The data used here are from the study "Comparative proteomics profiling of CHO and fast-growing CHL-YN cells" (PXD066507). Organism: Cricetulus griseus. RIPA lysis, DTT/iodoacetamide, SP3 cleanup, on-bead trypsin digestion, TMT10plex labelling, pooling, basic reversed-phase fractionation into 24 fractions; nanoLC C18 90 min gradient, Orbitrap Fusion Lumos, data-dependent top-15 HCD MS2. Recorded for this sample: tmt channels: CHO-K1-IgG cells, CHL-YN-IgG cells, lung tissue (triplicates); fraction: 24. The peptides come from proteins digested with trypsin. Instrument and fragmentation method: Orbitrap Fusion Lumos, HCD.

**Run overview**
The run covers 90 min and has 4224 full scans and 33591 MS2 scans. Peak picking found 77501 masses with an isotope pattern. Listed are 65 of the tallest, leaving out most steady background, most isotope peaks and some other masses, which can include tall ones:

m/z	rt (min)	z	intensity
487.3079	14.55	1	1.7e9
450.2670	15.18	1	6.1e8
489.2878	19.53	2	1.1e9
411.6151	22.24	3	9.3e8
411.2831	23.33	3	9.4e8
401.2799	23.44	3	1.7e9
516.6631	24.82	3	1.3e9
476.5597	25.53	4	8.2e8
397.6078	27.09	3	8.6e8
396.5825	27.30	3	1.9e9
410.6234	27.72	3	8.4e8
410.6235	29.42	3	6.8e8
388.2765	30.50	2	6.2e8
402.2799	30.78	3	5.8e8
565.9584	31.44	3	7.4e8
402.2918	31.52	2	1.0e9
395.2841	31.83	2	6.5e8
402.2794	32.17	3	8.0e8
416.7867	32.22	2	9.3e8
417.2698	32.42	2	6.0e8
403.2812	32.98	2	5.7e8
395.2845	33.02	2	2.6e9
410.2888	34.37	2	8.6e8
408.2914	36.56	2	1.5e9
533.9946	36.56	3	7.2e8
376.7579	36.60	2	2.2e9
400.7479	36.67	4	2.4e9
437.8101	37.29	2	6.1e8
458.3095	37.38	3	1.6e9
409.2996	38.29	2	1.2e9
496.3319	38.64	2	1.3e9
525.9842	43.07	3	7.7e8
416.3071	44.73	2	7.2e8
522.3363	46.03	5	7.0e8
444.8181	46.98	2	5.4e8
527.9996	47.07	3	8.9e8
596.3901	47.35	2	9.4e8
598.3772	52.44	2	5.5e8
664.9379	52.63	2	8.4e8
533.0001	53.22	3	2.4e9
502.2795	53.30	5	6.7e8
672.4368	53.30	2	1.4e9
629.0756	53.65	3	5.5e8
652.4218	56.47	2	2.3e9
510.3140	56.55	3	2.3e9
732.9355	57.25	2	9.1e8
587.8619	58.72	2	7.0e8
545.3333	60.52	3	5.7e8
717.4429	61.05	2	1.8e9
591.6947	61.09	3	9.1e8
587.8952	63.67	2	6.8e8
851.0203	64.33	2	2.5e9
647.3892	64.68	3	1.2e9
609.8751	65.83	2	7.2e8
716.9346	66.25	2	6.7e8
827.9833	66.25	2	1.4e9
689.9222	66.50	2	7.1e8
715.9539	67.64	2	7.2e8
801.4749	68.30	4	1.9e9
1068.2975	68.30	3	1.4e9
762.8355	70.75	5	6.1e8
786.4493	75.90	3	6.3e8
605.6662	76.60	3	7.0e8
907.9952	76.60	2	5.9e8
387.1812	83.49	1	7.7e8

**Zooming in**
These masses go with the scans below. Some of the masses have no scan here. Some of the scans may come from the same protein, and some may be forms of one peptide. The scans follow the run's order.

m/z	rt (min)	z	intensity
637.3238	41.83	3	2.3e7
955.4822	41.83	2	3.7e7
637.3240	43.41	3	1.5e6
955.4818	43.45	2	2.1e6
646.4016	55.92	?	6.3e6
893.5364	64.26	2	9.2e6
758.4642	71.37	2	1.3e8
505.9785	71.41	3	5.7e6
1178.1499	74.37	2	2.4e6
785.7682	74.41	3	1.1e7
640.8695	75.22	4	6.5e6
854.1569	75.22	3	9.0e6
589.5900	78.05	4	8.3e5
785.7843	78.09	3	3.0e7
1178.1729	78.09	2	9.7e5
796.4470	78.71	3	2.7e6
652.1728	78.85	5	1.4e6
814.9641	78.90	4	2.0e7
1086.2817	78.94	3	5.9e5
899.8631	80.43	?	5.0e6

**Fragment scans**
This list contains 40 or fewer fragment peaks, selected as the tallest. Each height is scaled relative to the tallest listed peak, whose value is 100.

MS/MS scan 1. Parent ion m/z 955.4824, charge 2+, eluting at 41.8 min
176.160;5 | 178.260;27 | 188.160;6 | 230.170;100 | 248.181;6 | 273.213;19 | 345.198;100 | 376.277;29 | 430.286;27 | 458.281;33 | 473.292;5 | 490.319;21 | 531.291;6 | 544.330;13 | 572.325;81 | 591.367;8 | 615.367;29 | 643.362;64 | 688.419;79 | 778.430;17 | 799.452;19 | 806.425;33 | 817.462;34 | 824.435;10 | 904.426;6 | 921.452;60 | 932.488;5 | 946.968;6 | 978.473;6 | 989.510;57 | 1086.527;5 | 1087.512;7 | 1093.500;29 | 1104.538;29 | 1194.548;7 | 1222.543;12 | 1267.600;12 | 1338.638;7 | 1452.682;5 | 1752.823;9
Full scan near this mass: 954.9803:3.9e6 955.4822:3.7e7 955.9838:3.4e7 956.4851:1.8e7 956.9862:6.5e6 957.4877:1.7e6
Putative IDs: {"[TMT6plex]-DINAYN[Deamidated]GDEPTNK[TMT6plex]": "99%"}
From: Peroxiredoxin-6 (Prdx6, A0A8C2LBB3)
Assignments: 376.277 y1, 490.319 y2, 591.367 y3, 688.419 y4, 817.462 y5, 932.488 y6, 989.510 y7, 1104.538 y8, 1267.600 y9, 1338.638 y10, 1452.682 y11, 345.198 b1, 458.281 b2, 572.325 b3, 643.362 b4, 806.425 b5, 921.452 b6, 978.473 b7, 1093.500 b8, 1222.543 b9, 473.292 y2-NH3, 799.452 y5-H2O, 1086.527 y8-H2O, 1087.512 y8-NH3, 904.426 b6-NH3, 430.286 a2, 544.330 a3, 615.367 a4, 778.430 a5, 1194.548 a9, 946.968 p-NH3 2+, 230.170 intact tag

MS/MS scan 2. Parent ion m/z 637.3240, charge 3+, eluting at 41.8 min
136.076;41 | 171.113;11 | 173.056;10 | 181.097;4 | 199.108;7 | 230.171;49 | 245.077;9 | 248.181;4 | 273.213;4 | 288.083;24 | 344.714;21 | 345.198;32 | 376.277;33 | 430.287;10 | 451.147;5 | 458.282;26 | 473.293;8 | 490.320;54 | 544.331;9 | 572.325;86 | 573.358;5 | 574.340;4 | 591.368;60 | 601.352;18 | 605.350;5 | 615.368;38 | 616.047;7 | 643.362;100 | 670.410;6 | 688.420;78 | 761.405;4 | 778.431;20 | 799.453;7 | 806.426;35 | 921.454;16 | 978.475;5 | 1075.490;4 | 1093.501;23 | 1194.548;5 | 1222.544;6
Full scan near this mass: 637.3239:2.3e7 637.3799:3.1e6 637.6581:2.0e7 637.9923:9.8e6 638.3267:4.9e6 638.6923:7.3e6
Same neutral mass as scan 1, in a different charge state and at about the same time. Recurring here: that scan's b6, b7, b8, b9, y1, y2, y3 and y4.
Putative IDs: {"[TMT6plex]-DINAYN[Deamidated]GDEPTNK[TMT6plex]": "99%"}
From: Peroxiredoxin-6 (Prdx6, A0A8C2LBB3)
Assignments: 376.277 y1, 490.320 y2, 591.368 y3, 688.420 y4, 344.714 y4 2+, 345.198 b1, 458.282 b2, 572.325 b3, 643.362 b4, 806.426 b5, 921.454 b6, 978.475 b7, 1093.501 b8, 1222.544 b9, 473.293 y2-NH3, 573.358 y3-H2O, 574.340 y3-NH3, 670.410 y4-H2O, 799.453 y5-H2O, 1075.490 b8-H2O, 430.287 a2, 544.331 a3, 615.368 a4, 778.431 a5, 1194.548 a9, 171.113 int(PT-CO), 173.056 int(N[Deamidated]G), 181.097 int(PT-H2O), 199.108 int(PT), 245.077 int(DE), 288.083 int(N[Deamidated]GD), 451.147 int(YN[Deamidated]GD), 136.076 immonium Y, 230.171 intact tag

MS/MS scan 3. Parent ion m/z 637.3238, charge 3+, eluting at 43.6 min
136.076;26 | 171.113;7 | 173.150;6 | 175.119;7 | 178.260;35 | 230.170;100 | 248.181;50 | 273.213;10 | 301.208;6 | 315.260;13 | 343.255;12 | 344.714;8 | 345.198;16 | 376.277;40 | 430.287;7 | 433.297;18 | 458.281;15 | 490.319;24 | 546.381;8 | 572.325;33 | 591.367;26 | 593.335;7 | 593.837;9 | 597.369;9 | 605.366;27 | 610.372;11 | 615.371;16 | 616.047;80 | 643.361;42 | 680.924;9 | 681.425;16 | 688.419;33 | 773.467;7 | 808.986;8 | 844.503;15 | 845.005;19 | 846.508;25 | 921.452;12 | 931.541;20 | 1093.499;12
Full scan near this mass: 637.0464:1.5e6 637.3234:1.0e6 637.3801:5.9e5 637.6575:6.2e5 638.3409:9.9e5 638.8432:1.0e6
Same precursor as scan 2, but 2 min later. Recurring here: scan 2's b4, b6, b8, y1, y2, y3, y4 and y4 2+.
Putative IDs: {"[TMT6plex]-DINAYN[Deamidated]GDEPTNK[TMT6plex]": "98%"}
From: Peroxiredoxin-6 (Prdx6, A0A8C2LBB3)
Assignments: 376.277 y1, 490.319 y2, 591.367 y3, 688.419 y4, 344.714 y4 2+, 345.198 b1, 458.281 b2, 572.325 b3, 643.361 b4, 921.452 b6, 1093.499 b8, 430.287 a2, 615.371 a4, 136.076 immonium Y, 230.170 intact tag

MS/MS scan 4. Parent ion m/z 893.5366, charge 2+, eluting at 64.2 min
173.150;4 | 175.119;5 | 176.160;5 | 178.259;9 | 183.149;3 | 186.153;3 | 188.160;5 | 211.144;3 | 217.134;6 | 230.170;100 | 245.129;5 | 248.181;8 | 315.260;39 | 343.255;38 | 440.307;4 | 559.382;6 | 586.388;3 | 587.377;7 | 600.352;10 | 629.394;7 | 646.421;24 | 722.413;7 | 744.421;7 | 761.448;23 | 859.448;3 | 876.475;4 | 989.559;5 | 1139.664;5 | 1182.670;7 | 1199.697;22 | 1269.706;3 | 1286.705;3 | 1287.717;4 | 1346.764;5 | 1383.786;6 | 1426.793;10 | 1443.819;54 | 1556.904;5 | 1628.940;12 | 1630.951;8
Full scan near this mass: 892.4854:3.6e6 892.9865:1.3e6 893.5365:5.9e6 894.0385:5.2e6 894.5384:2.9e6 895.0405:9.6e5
Putative IDs: {"[TMT6plex]-LPFPIIDDK[TMT6plex]NR": "99%"}
From: Peroxiredoxin-6 (Prdx6, A0A8C2LBB3)
Assignments: 175.119 y1, 646.421 y3, 761.448 y4, 876.475 y5, 989.559 y6, 1199.697 y8, 600.352 y8 2+, 1346.764 y9, 1443.819 y10, 722.413 y10 2+, 343.255 b1, 440.307 b2, 587.377 b3, 629.394 y3-NH3, 744.421 y4-NH3, 859.448 y5-NH3, 1182.670 y8-NH3, 1426.793 y10-NH3, 315.260 a1, 559.382 a3, 183.149 int(PI-CO), 211.144 int(PI), 217.134 int(PF-CO), 245.129 int(PF), 230.170 intact tag

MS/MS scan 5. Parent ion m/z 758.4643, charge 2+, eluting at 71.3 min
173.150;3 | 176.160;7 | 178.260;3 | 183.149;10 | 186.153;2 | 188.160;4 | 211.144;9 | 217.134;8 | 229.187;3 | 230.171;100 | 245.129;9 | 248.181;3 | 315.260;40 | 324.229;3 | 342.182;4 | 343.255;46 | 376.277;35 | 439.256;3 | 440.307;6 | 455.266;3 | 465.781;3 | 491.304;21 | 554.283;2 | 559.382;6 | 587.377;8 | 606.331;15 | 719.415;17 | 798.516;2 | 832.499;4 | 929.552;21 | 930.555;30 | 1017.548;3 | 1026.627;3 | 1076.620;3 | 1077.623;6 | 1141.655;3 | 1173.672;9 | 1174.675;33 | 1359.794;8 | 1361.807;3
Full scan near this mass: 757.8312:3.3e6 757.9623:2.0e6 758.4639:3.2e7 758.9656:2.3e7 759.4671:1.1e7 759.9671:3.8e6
Against scan 4, the neutral mass is about 270.14 Da lighter. The peaks in common include scan 4's b1, b2 and b3. Shifted by that mass: scan 4's y3 to 376.277 (y1 here), y4 to 491.304 (y2 here), y5 to 606.331 (y3 here), y6 to 719.415 (y4 here), y8 to 929.552 (y6 here).
Putative IDs: {"[TMT6plex]-LPFPIIDDK[TMT6plex]": "99%"}
From: Peroxiredoxin-6 (Prdx6, A0A8C2LBB3)
Assignments: 376.277 y1, 491.304 y2, 606.331 y3, 719.415 y4, 832.499 y5, 929.552 y6, 1076.620 y7, 1173.672 y8, 343.255 b1, 440.307 b2, 587.377 b3, 315.260 a1, 559.382 a3, 183.149 int(PI-CO), 211.144 int(PI), 217.134 int(PF-CO), 245.129 int(PF), 324.229 int(PII), 342.182 int(PFP), 439.256 int(PIID), 455.266 int(PFPI), 554.283 int(PIIDD), 230.171 intact tag

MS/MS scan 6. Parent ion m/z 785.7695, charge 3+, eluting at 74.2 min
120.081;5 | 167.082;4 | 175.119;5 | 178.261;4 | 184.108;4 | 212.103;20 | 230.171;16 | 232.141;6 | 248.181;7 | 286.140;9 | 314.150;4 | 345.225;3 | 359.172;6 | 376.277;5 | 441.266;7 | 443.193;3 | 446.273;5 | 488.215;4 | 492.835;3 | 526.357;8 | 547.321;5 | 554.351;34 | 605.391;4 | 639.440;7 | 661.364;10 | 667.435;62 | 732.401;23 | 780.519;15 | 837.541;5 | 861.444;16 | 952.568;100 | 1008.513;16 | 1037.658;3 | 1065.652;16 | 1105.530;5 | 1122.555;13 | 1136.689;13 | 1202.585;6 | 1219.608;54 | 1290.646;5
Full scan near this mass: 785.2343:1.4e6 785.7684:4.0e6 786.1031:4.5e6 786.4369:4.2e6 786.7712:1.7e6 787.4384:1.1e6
Putative IDs: {"[TMT6plex]-PGGLLLGDLAPNFEANTTIGR": "99%"}
From: Peroxiredoxin-6 (Prdx6, A0A8C2LBB3)
Assignments: 175.119 y1, 232.141 y2, 345.225 y3, 446.273 y4, 547.321 y5, 661.364 y6, 732.401 y7, 861.444 y8, 1008.513 y9, 1122.555 y10, 1219.608 y11, 1290.646 y12, 441.266 b3, 554.351 b4, 667.435 b5, 780.519 b6, 837.541 b7, 952.568 b8, 1065.652 b9, 1136.689 b10, 1105.530 y10-NH3, 1202.585 y11-NH3, 526.357 a4, 639.440 a5, 1037.658 a9, 184.108 int(PN-CO), 212.103 int(PN), 286.140 int(LGD), 359.172 int(PNF), 488.215 int(PNFE), 120.081 immonium F, 230.171 intact tag

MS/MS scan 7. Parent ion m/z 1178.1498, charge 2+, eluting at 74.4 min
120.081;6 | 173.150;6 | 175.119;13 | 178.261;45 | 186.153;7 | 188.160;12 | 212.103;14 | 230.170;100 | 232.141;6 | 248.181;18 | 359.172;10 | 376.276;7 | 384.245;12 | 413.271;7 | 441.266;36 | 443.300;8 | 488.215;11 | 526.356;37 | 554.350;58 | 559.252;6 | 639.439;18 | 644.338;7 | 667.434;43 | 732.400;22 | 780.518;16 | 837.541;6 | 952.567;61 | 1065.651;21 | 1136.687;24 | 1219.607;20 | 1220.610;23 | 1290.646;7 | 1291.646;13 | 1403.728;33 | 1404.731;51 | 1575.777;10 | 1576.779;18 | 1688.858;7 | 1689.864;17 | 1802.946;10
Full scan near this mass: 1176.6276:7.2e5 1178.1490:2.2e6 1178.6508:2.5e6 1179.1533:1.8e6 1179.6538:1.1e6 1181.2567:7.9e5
The same neutral mass as scan 6, in a different charge state and at about the same time. Shared peaks include scan 6's b8, b9, b10, y1, y2, y7, y11 and y12.
Putative IDs: {"[TMT6plex]-PGGLLLGDLAPNFEANTTIGR": "99%"}
From: Peroxiredoxin-6 (Prdx6, A0A8C2LBB3)
Assignments: 175.119 y1, 232.141 y2, 732.400 y7, 1219.607 y11, 1290.646 y12, 1403.728 y13, 1575.777 y15, 1688.858 y16, 384.245 b2, 441.266 b3, 554.350 b4, 667.434 b5, 780.518 b6, 837.541 b7, 952.567 b8, 1065.651 b9, 1136.687 b10, 644.338 y6-NH3, 413.271 a3, 526.356 a4, 639.439 a5, 212.103 int(PN), 359.172 int(PNF), 488.215 int(PNFE), 559.252 int(PNFEA), 120.081 immonium F, 230.170 intact tag, 1220.610 y11 isotope, 1404.731 y13 isotope, 1576.779 y15 isotope

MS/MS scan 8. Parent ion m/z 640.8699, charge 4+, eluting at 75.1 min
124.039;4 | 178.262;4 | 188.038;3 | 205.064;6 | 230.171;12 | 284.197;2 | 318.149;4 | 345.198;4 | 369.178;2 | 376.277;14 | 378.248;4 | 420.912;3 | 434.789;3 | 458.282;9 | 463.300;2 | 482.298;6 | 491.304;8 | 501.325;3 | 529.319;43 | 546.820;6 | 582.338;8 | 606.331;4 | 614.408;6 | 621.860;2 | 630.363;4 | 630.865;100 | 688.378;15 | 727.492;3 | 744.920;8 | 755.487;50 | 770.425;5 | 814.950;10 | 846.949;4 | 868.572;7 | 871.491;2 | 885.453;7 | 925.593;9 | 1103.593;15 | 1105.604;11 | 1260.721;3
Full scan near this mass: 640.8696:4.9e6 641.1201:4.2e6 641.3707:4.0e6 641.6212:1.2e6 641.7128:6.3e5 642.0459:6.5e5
Putative IDs: {"[TMT6plex]-DLAILLGM[Oxidation]LDPAEK[TMT6plex]DDK[TMT6plex]": "99%"}
From: Peroxiredoxin-6 (Prdx6, A0A8C2LBB3)
Assignments: 376.277 y1, 491.304 y2, 606.331 y3, 482.298 y4 2+, 546.820 y5 2+, 582.338 y6 2+, 1260.721 y7, 630.865 y7 2+, 420.912 y7 3+, 688.378 y8 2+, 744.920 y9 2+, 846.949 y11 2+, 345.198 b1, 458.282 b2, 529.319 b3, 755.487 b5, 868.572 b6, 925.593 b7, 621.860 y7-H2O 2+, 814.950 y11-CH4SO 2+, 501.325 a3, 727.492 a5, 205.064 int(GM[Oxidation]), 284.197 int(LLG), 318.149 int(LGM[Oxidation]), 770.425 int(PAEK[TMT6plex]D), 885.453 int(PAEK[TMT6plex]DD), 230.171 intact tag

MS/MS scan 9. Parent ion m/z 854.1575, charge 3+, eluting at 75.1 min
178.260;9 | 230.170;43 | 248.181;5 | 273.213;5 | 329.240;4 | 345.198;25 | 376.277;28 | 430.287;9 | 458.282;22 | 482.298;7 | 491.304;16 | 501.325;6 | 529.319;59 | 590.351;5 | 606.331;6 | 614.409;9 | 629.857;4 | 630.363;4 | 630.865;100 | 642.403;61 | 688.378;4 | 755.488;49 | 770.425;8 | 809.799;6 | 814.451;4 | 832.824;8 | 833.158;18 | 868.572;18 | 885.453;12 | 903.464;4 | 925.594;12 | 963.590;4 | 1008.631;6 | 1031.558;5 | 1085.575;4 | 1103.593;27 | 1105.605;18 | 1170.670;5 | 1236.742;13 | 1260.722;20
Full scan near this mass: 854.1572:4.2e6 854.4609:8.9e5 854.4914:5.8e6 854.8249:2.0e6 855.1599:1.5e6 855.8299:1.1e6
The same neutral mass as scan 8, at another charge and at about the same time. The peaks in common include that scan's b7, y1, y2, y3, y4 2+, y7, y7 2+ and y8 2+.
Putative IDs: {"[TMT6plex]-DLAILLGM[Oxidation]LDPAEK[TMT6plex]DDK[TMT6plex]": "99%"}
From: Peroxiredoxin-6 (Prdx6, A0A8C2LBB3)
Assignments: 376.277 y1, 491.304 y2, 606.331 y3, 963.590 y4, 482.298 y4 2+, 1260.722 y7, 630.865 y7 2+, 688.378 y8 2+, 345.198 b1, 458.282 b2, 529.319 b3, 642.403 b4, 755.488 b5, 868.572 b6, 925.594 b7, 1008.631 b8-CH4SO, 1236.742 b10-CH4SO, 430.287 a2, 501.325 a3, 614.409 a4, 832.824 p-CH4SO 3+, 770.425 int(PAEK[TMT6plex]D), 885.453 int(PAEK[TMT6plex]DD), 230.170 intact tag, 833.158 p-CH4SO 3+ isotope

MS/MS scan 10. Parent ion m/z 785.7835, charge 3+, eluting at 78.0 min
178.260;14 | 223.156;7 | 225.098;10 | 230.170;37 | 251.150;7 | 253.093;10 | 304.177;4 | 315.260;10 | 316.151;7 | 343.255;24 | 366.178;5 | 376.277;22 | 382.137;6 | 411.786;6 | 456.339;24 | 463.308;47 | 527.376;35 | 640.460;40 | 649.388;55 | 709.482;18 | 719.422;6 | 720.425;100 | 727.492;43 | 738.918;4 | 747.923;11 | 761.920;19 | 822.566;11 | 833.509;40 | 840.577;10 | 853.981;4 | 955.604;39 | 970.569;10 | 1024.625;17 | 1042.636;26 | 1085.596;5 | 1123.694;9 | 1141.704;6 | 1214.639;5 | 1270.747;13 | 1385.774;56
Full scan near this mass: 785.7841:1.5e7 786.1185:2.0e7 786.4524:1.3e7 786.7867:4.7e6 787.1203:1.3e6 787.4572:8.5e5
Putative IDs: {"[TMT6plex]-LIALSIDSVEDHLAWSK[TMT6plex]": "99%"}
From: Peroxiredoxin-6 (Prdx6, A0A8C2LBB3)
Assignments: 376.277 y1, 463.308 y2, 649.388 y3, 720.425 y4, 833.509 y5, 970.569 y6, 1085.596 y7, 1214.639 y8, 343.255 b1, 456.339 b2, 527.376 b3, 640.460 b4, 727.492 b5, 840.577 b6, 955.604 b7, 1042.636 b8, 1141.704 b9, 1270.747 b10, 1385.774 b11, 761.920 b12 2+, 853.981 b14 2+, 223.156 y2-H2O 2+, 709.482 b5-H2O, 822.566 b6-H2O, 1024.625 b8-H2O, 1123.694 b9-H2O, 315.260 a1, 225.098 int(DH-CO), 251.150 int(HL), 253.093 int(DH), 316.151 int(SID), 366.178 int(DHL), 382.137 int(EDH), 230.170 intact tag

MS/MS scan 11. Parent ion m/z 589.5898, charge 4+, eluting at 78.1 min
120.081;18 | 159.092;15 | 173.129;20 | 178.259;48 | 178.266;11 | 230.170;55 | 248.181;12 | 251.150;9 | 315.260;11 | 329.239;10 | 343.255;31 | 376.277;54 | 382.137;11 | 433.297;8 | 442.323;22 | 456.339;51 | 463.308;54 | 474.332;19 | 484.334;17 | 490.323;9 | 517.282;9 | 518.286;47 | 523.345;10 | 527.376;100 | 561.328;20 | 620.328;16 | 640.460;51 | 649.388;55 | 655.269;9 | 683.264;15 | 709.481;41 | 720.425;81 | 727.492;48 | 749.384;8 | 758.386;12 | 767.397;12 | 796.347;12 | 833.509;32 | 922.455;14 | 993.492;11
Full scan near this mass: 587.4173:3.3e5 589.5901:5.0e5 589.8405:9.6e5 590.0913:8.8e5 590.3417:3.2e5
The same neutral mass as scan 10, at another charge and at about the same time. The peaks in common include scan 10's b3, b4, b5, y1, y2, y3, y4 and y5.
Putative IDs: {"[TMT6plex]-LIALSIDSVEDHLAWSK[TMT6plex]": "99%"}
From: Peroxiredoxin-6 (Prdx6, A0A8C2LBB3)
Assignments: 376.277 y1, 463.308 y2, 649.388 y3, 720.425 y4, 833.509 y5, 758.386 y11 2+, 343.255 b1, 456.339 b2, 527.376 b3, 640.460 b4, 727.492 b5, 749.384 y11-H2O 2+, 709.481 b5-H2O, 315.260 a1, 251.150 int(HL), 382.137 int(EDH), 159.092 immonium W, 230.170 intact tag

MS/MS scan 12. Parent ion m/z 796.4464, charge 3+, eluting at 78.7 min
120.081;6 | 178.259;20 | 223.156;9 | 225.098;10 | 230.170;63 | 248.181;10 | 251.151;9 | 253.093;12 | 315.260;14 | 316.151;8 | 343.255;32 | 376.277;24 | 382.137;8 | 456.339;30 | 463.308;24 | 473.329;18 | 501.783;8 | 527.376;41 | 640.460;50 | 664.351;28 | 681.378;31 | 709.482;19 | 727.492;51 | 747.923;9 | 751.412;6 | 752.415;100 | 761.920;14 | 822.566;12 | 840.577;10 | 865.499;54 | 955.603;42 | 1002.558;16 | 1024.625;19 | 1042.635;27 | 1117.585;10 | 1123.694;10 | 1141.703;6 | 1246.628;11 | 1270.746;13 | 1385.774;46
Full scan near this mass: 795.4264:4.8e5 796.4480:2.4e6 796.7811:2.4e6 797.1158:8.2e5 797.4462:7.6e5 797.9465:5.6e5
Compared with scan 11, this peptide measures about 31.99 Da heavier. Shared peaks include that scan's b1, b2, b3, b4, b5, y1 and y2. Moved by the same mass: scan 11's y3 to 681.378, y4 to 752.415, y5 to 865.499.
Putative IDs: {"[TMT6plex]-LIALSIDSVEDHLAW[Dioxidation]SK[TMT6plex]": "90%"}
From: Peroxiredoxin-6 (Prdx6, A0A8C2LBB3)
Assignments: 376.277 y1, 463.308 y2, 681.378 y3, 752.415 y4, 865.499 y5, 1002.558 y6, 501.783 y6 2+, 1117.585 y7, 1246.628 y8, 343.255 b1, 456.339 b2, 527.376 b3, 640.460 b4, 727.492 b5, 840.577 b6, 955.603 b7, 1042.635 b8, 1141.703 b9, 1270.746 b10, 1385.774 b11, 761.920 b12 2+, 223.156 y2-H2O 2+, 664.351 y3-NH3, 709.482 b5-H2O, 822.566 b6-H2O, 1024.625 b8-H2O, 1123.694 b9-H2O, 315.260 a1, 225.098 int(DH-CO), 251.151 int(HL), 253.093 int(DH), 316.151 int(SID), 382.137 int(EDH), 230.170 intact tag

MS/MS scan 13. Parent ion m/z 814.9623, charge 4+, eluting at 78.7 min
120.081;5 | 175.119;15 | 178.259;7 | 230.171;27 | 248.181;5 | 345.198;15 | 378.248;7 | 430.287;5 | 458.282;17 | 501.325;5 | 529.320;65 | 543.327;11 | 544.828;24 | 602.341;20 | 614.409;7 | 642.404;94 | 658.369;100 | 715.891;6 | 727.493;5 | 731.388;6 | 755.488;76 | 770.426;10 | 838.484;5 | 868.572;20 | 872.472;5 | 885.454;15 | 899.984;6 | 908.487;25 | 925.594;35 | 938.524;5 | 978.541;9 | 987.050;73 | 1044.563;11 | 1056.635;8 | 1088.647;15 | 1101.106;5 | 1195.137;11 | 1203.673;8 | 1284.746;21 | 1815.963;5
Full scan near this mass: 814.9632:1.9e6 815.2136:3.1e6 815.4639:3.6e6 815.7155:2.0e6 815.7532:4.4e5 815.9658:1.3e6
Against scan 9, the neutral mass is about 696.37 Da heavier. Recurring here: scan 9's b1, b2, b3, b4, b5, b6 and b7.
Putative IDs: {"[TMT6plex]-DLAILLGMLDPAEK[TMT6plex]DDK[TMT6plex]GMPVTAR": "99%"}
From: Peroxiredoxin-6 (Prdx6, A0A8C2LBB3)
Assignments: 175.119 y1, 543.327 y5, 731.388 y7, 1088.647 y8, 544.828 y8 2+, 1203.673 y9, 602.341 y9 2+, 838.484 y11 2+, 938.524 y13 2+, 987.050 y14 2+, 658.369 y14 3+, 1044.563 y15 2+, 1101.106 y16 2+, 1195.137 y18 2+, 345.198 b1, 458.282 b2, 529.320 b3, 642.404 b4, 755.488 b5, 868.572 b6, 925.594 b7, 1056.635 b8, 1284.746 b10, 978.541 y14-NH3 2+, 430.287 a2, 501.325 a3, 614.409 a4, 727.493 a5, 770.426 int(PAEK[TMT6plex]D), 885.454 int(PAEK[TMT6plex]DD), 230.171 intact tag

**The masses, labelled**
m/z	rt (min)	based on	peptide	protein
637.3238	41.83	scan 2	[TMT6plex]-DINAYN[Deamidated]GDEPTNK[TMT6plex]	Prdx6
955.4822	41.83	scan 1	[TMT6plex]-DINAYN[Deamidated]GDEPTNK[TMT6plex]	Prdx6
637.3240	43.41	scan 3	[TMT6plex]-DINAYN[Deamidated]GDEPTNK[TMT6plex]	Prdx6
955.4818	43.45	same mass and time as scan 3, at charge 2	[TMT6plex]-DINAYN[Deamidated]GDEPTNK[TMT6plex]	Prdx6
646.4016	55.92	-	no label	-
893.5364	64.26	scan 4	[TMT6plex]-LPFPIIDDK[TMT6plex]NR	Prdx6
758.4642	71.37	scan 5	[TMT6plex]-LPFPIIDDK[TMT6plex]	Prdx6
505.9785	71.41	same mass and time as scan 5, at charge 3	[TMT6plex]-LPFPIIDDK[TMT6plex]	Prdx6
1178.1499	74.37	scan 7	[TMT6plex]-PGGLLLGDLAPNFEANTTIGR	Prdx6
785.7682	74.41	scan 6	[TMT6plex]-PGGLLLGDLAPNFEANTTIGR	Prdx6
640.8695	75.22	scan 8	[TMT6plex]-DLAILLGM[Oxidation]LDPAEK[TMT6plex]DDK[TMT6plex]	Prdx6
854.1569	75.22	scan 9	[TMT6plex]-DLAILLGM[Oxidation]LDPAEK[TMT6plex]DDK[TMT6plex]	Prdx6
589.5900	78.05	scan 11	[TMT6plex]-LIALSIDSVEDHLAWSK[TMT6plex]	Prdx6
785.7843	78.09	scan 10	[TMT6plex]-LIALSIDSVEDHLAWSK[TMT6plex]	Prdx6
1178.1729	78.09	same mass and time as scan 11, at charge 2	[TMT6plex]-LIALSIDSVEDHLAWSK[TMT6plex]	Prdx6
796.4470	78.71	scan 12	[TMT6plex]-LIALSIDSVEDHLAW[Dioxidation]SK[TMT6plex]	Prdx6
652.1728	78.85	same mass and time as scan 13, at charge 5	[TMT6plex]-DLAILLGMLDPAEK[TMT6plex]DDK[TMT6plex]GMPVTAR	Prdx6
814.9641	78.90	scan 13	[TMT6plex]-DLAILLGMLDPAEK[TMT6plex]DDK[TMT6plex]GMPVTAR	Prdx6
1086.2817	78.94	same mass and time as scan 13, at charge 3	[TMT6plex]-DLAILLGMLDPAEK[TMT6plex]DDK[TMT6plex]GMPVTAR	Prdx6
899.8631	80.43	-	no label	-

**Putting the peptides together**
- Scans 1, 2, 3, 4, 5, 6, 7, 8, 9, 10, 11, 12 and 13: 7 peptides of Peroxiredoxin-6 (Prdx6, A0A8C2LBB3). These scans cover residues 2-22 and 68-132 of its 224 residues.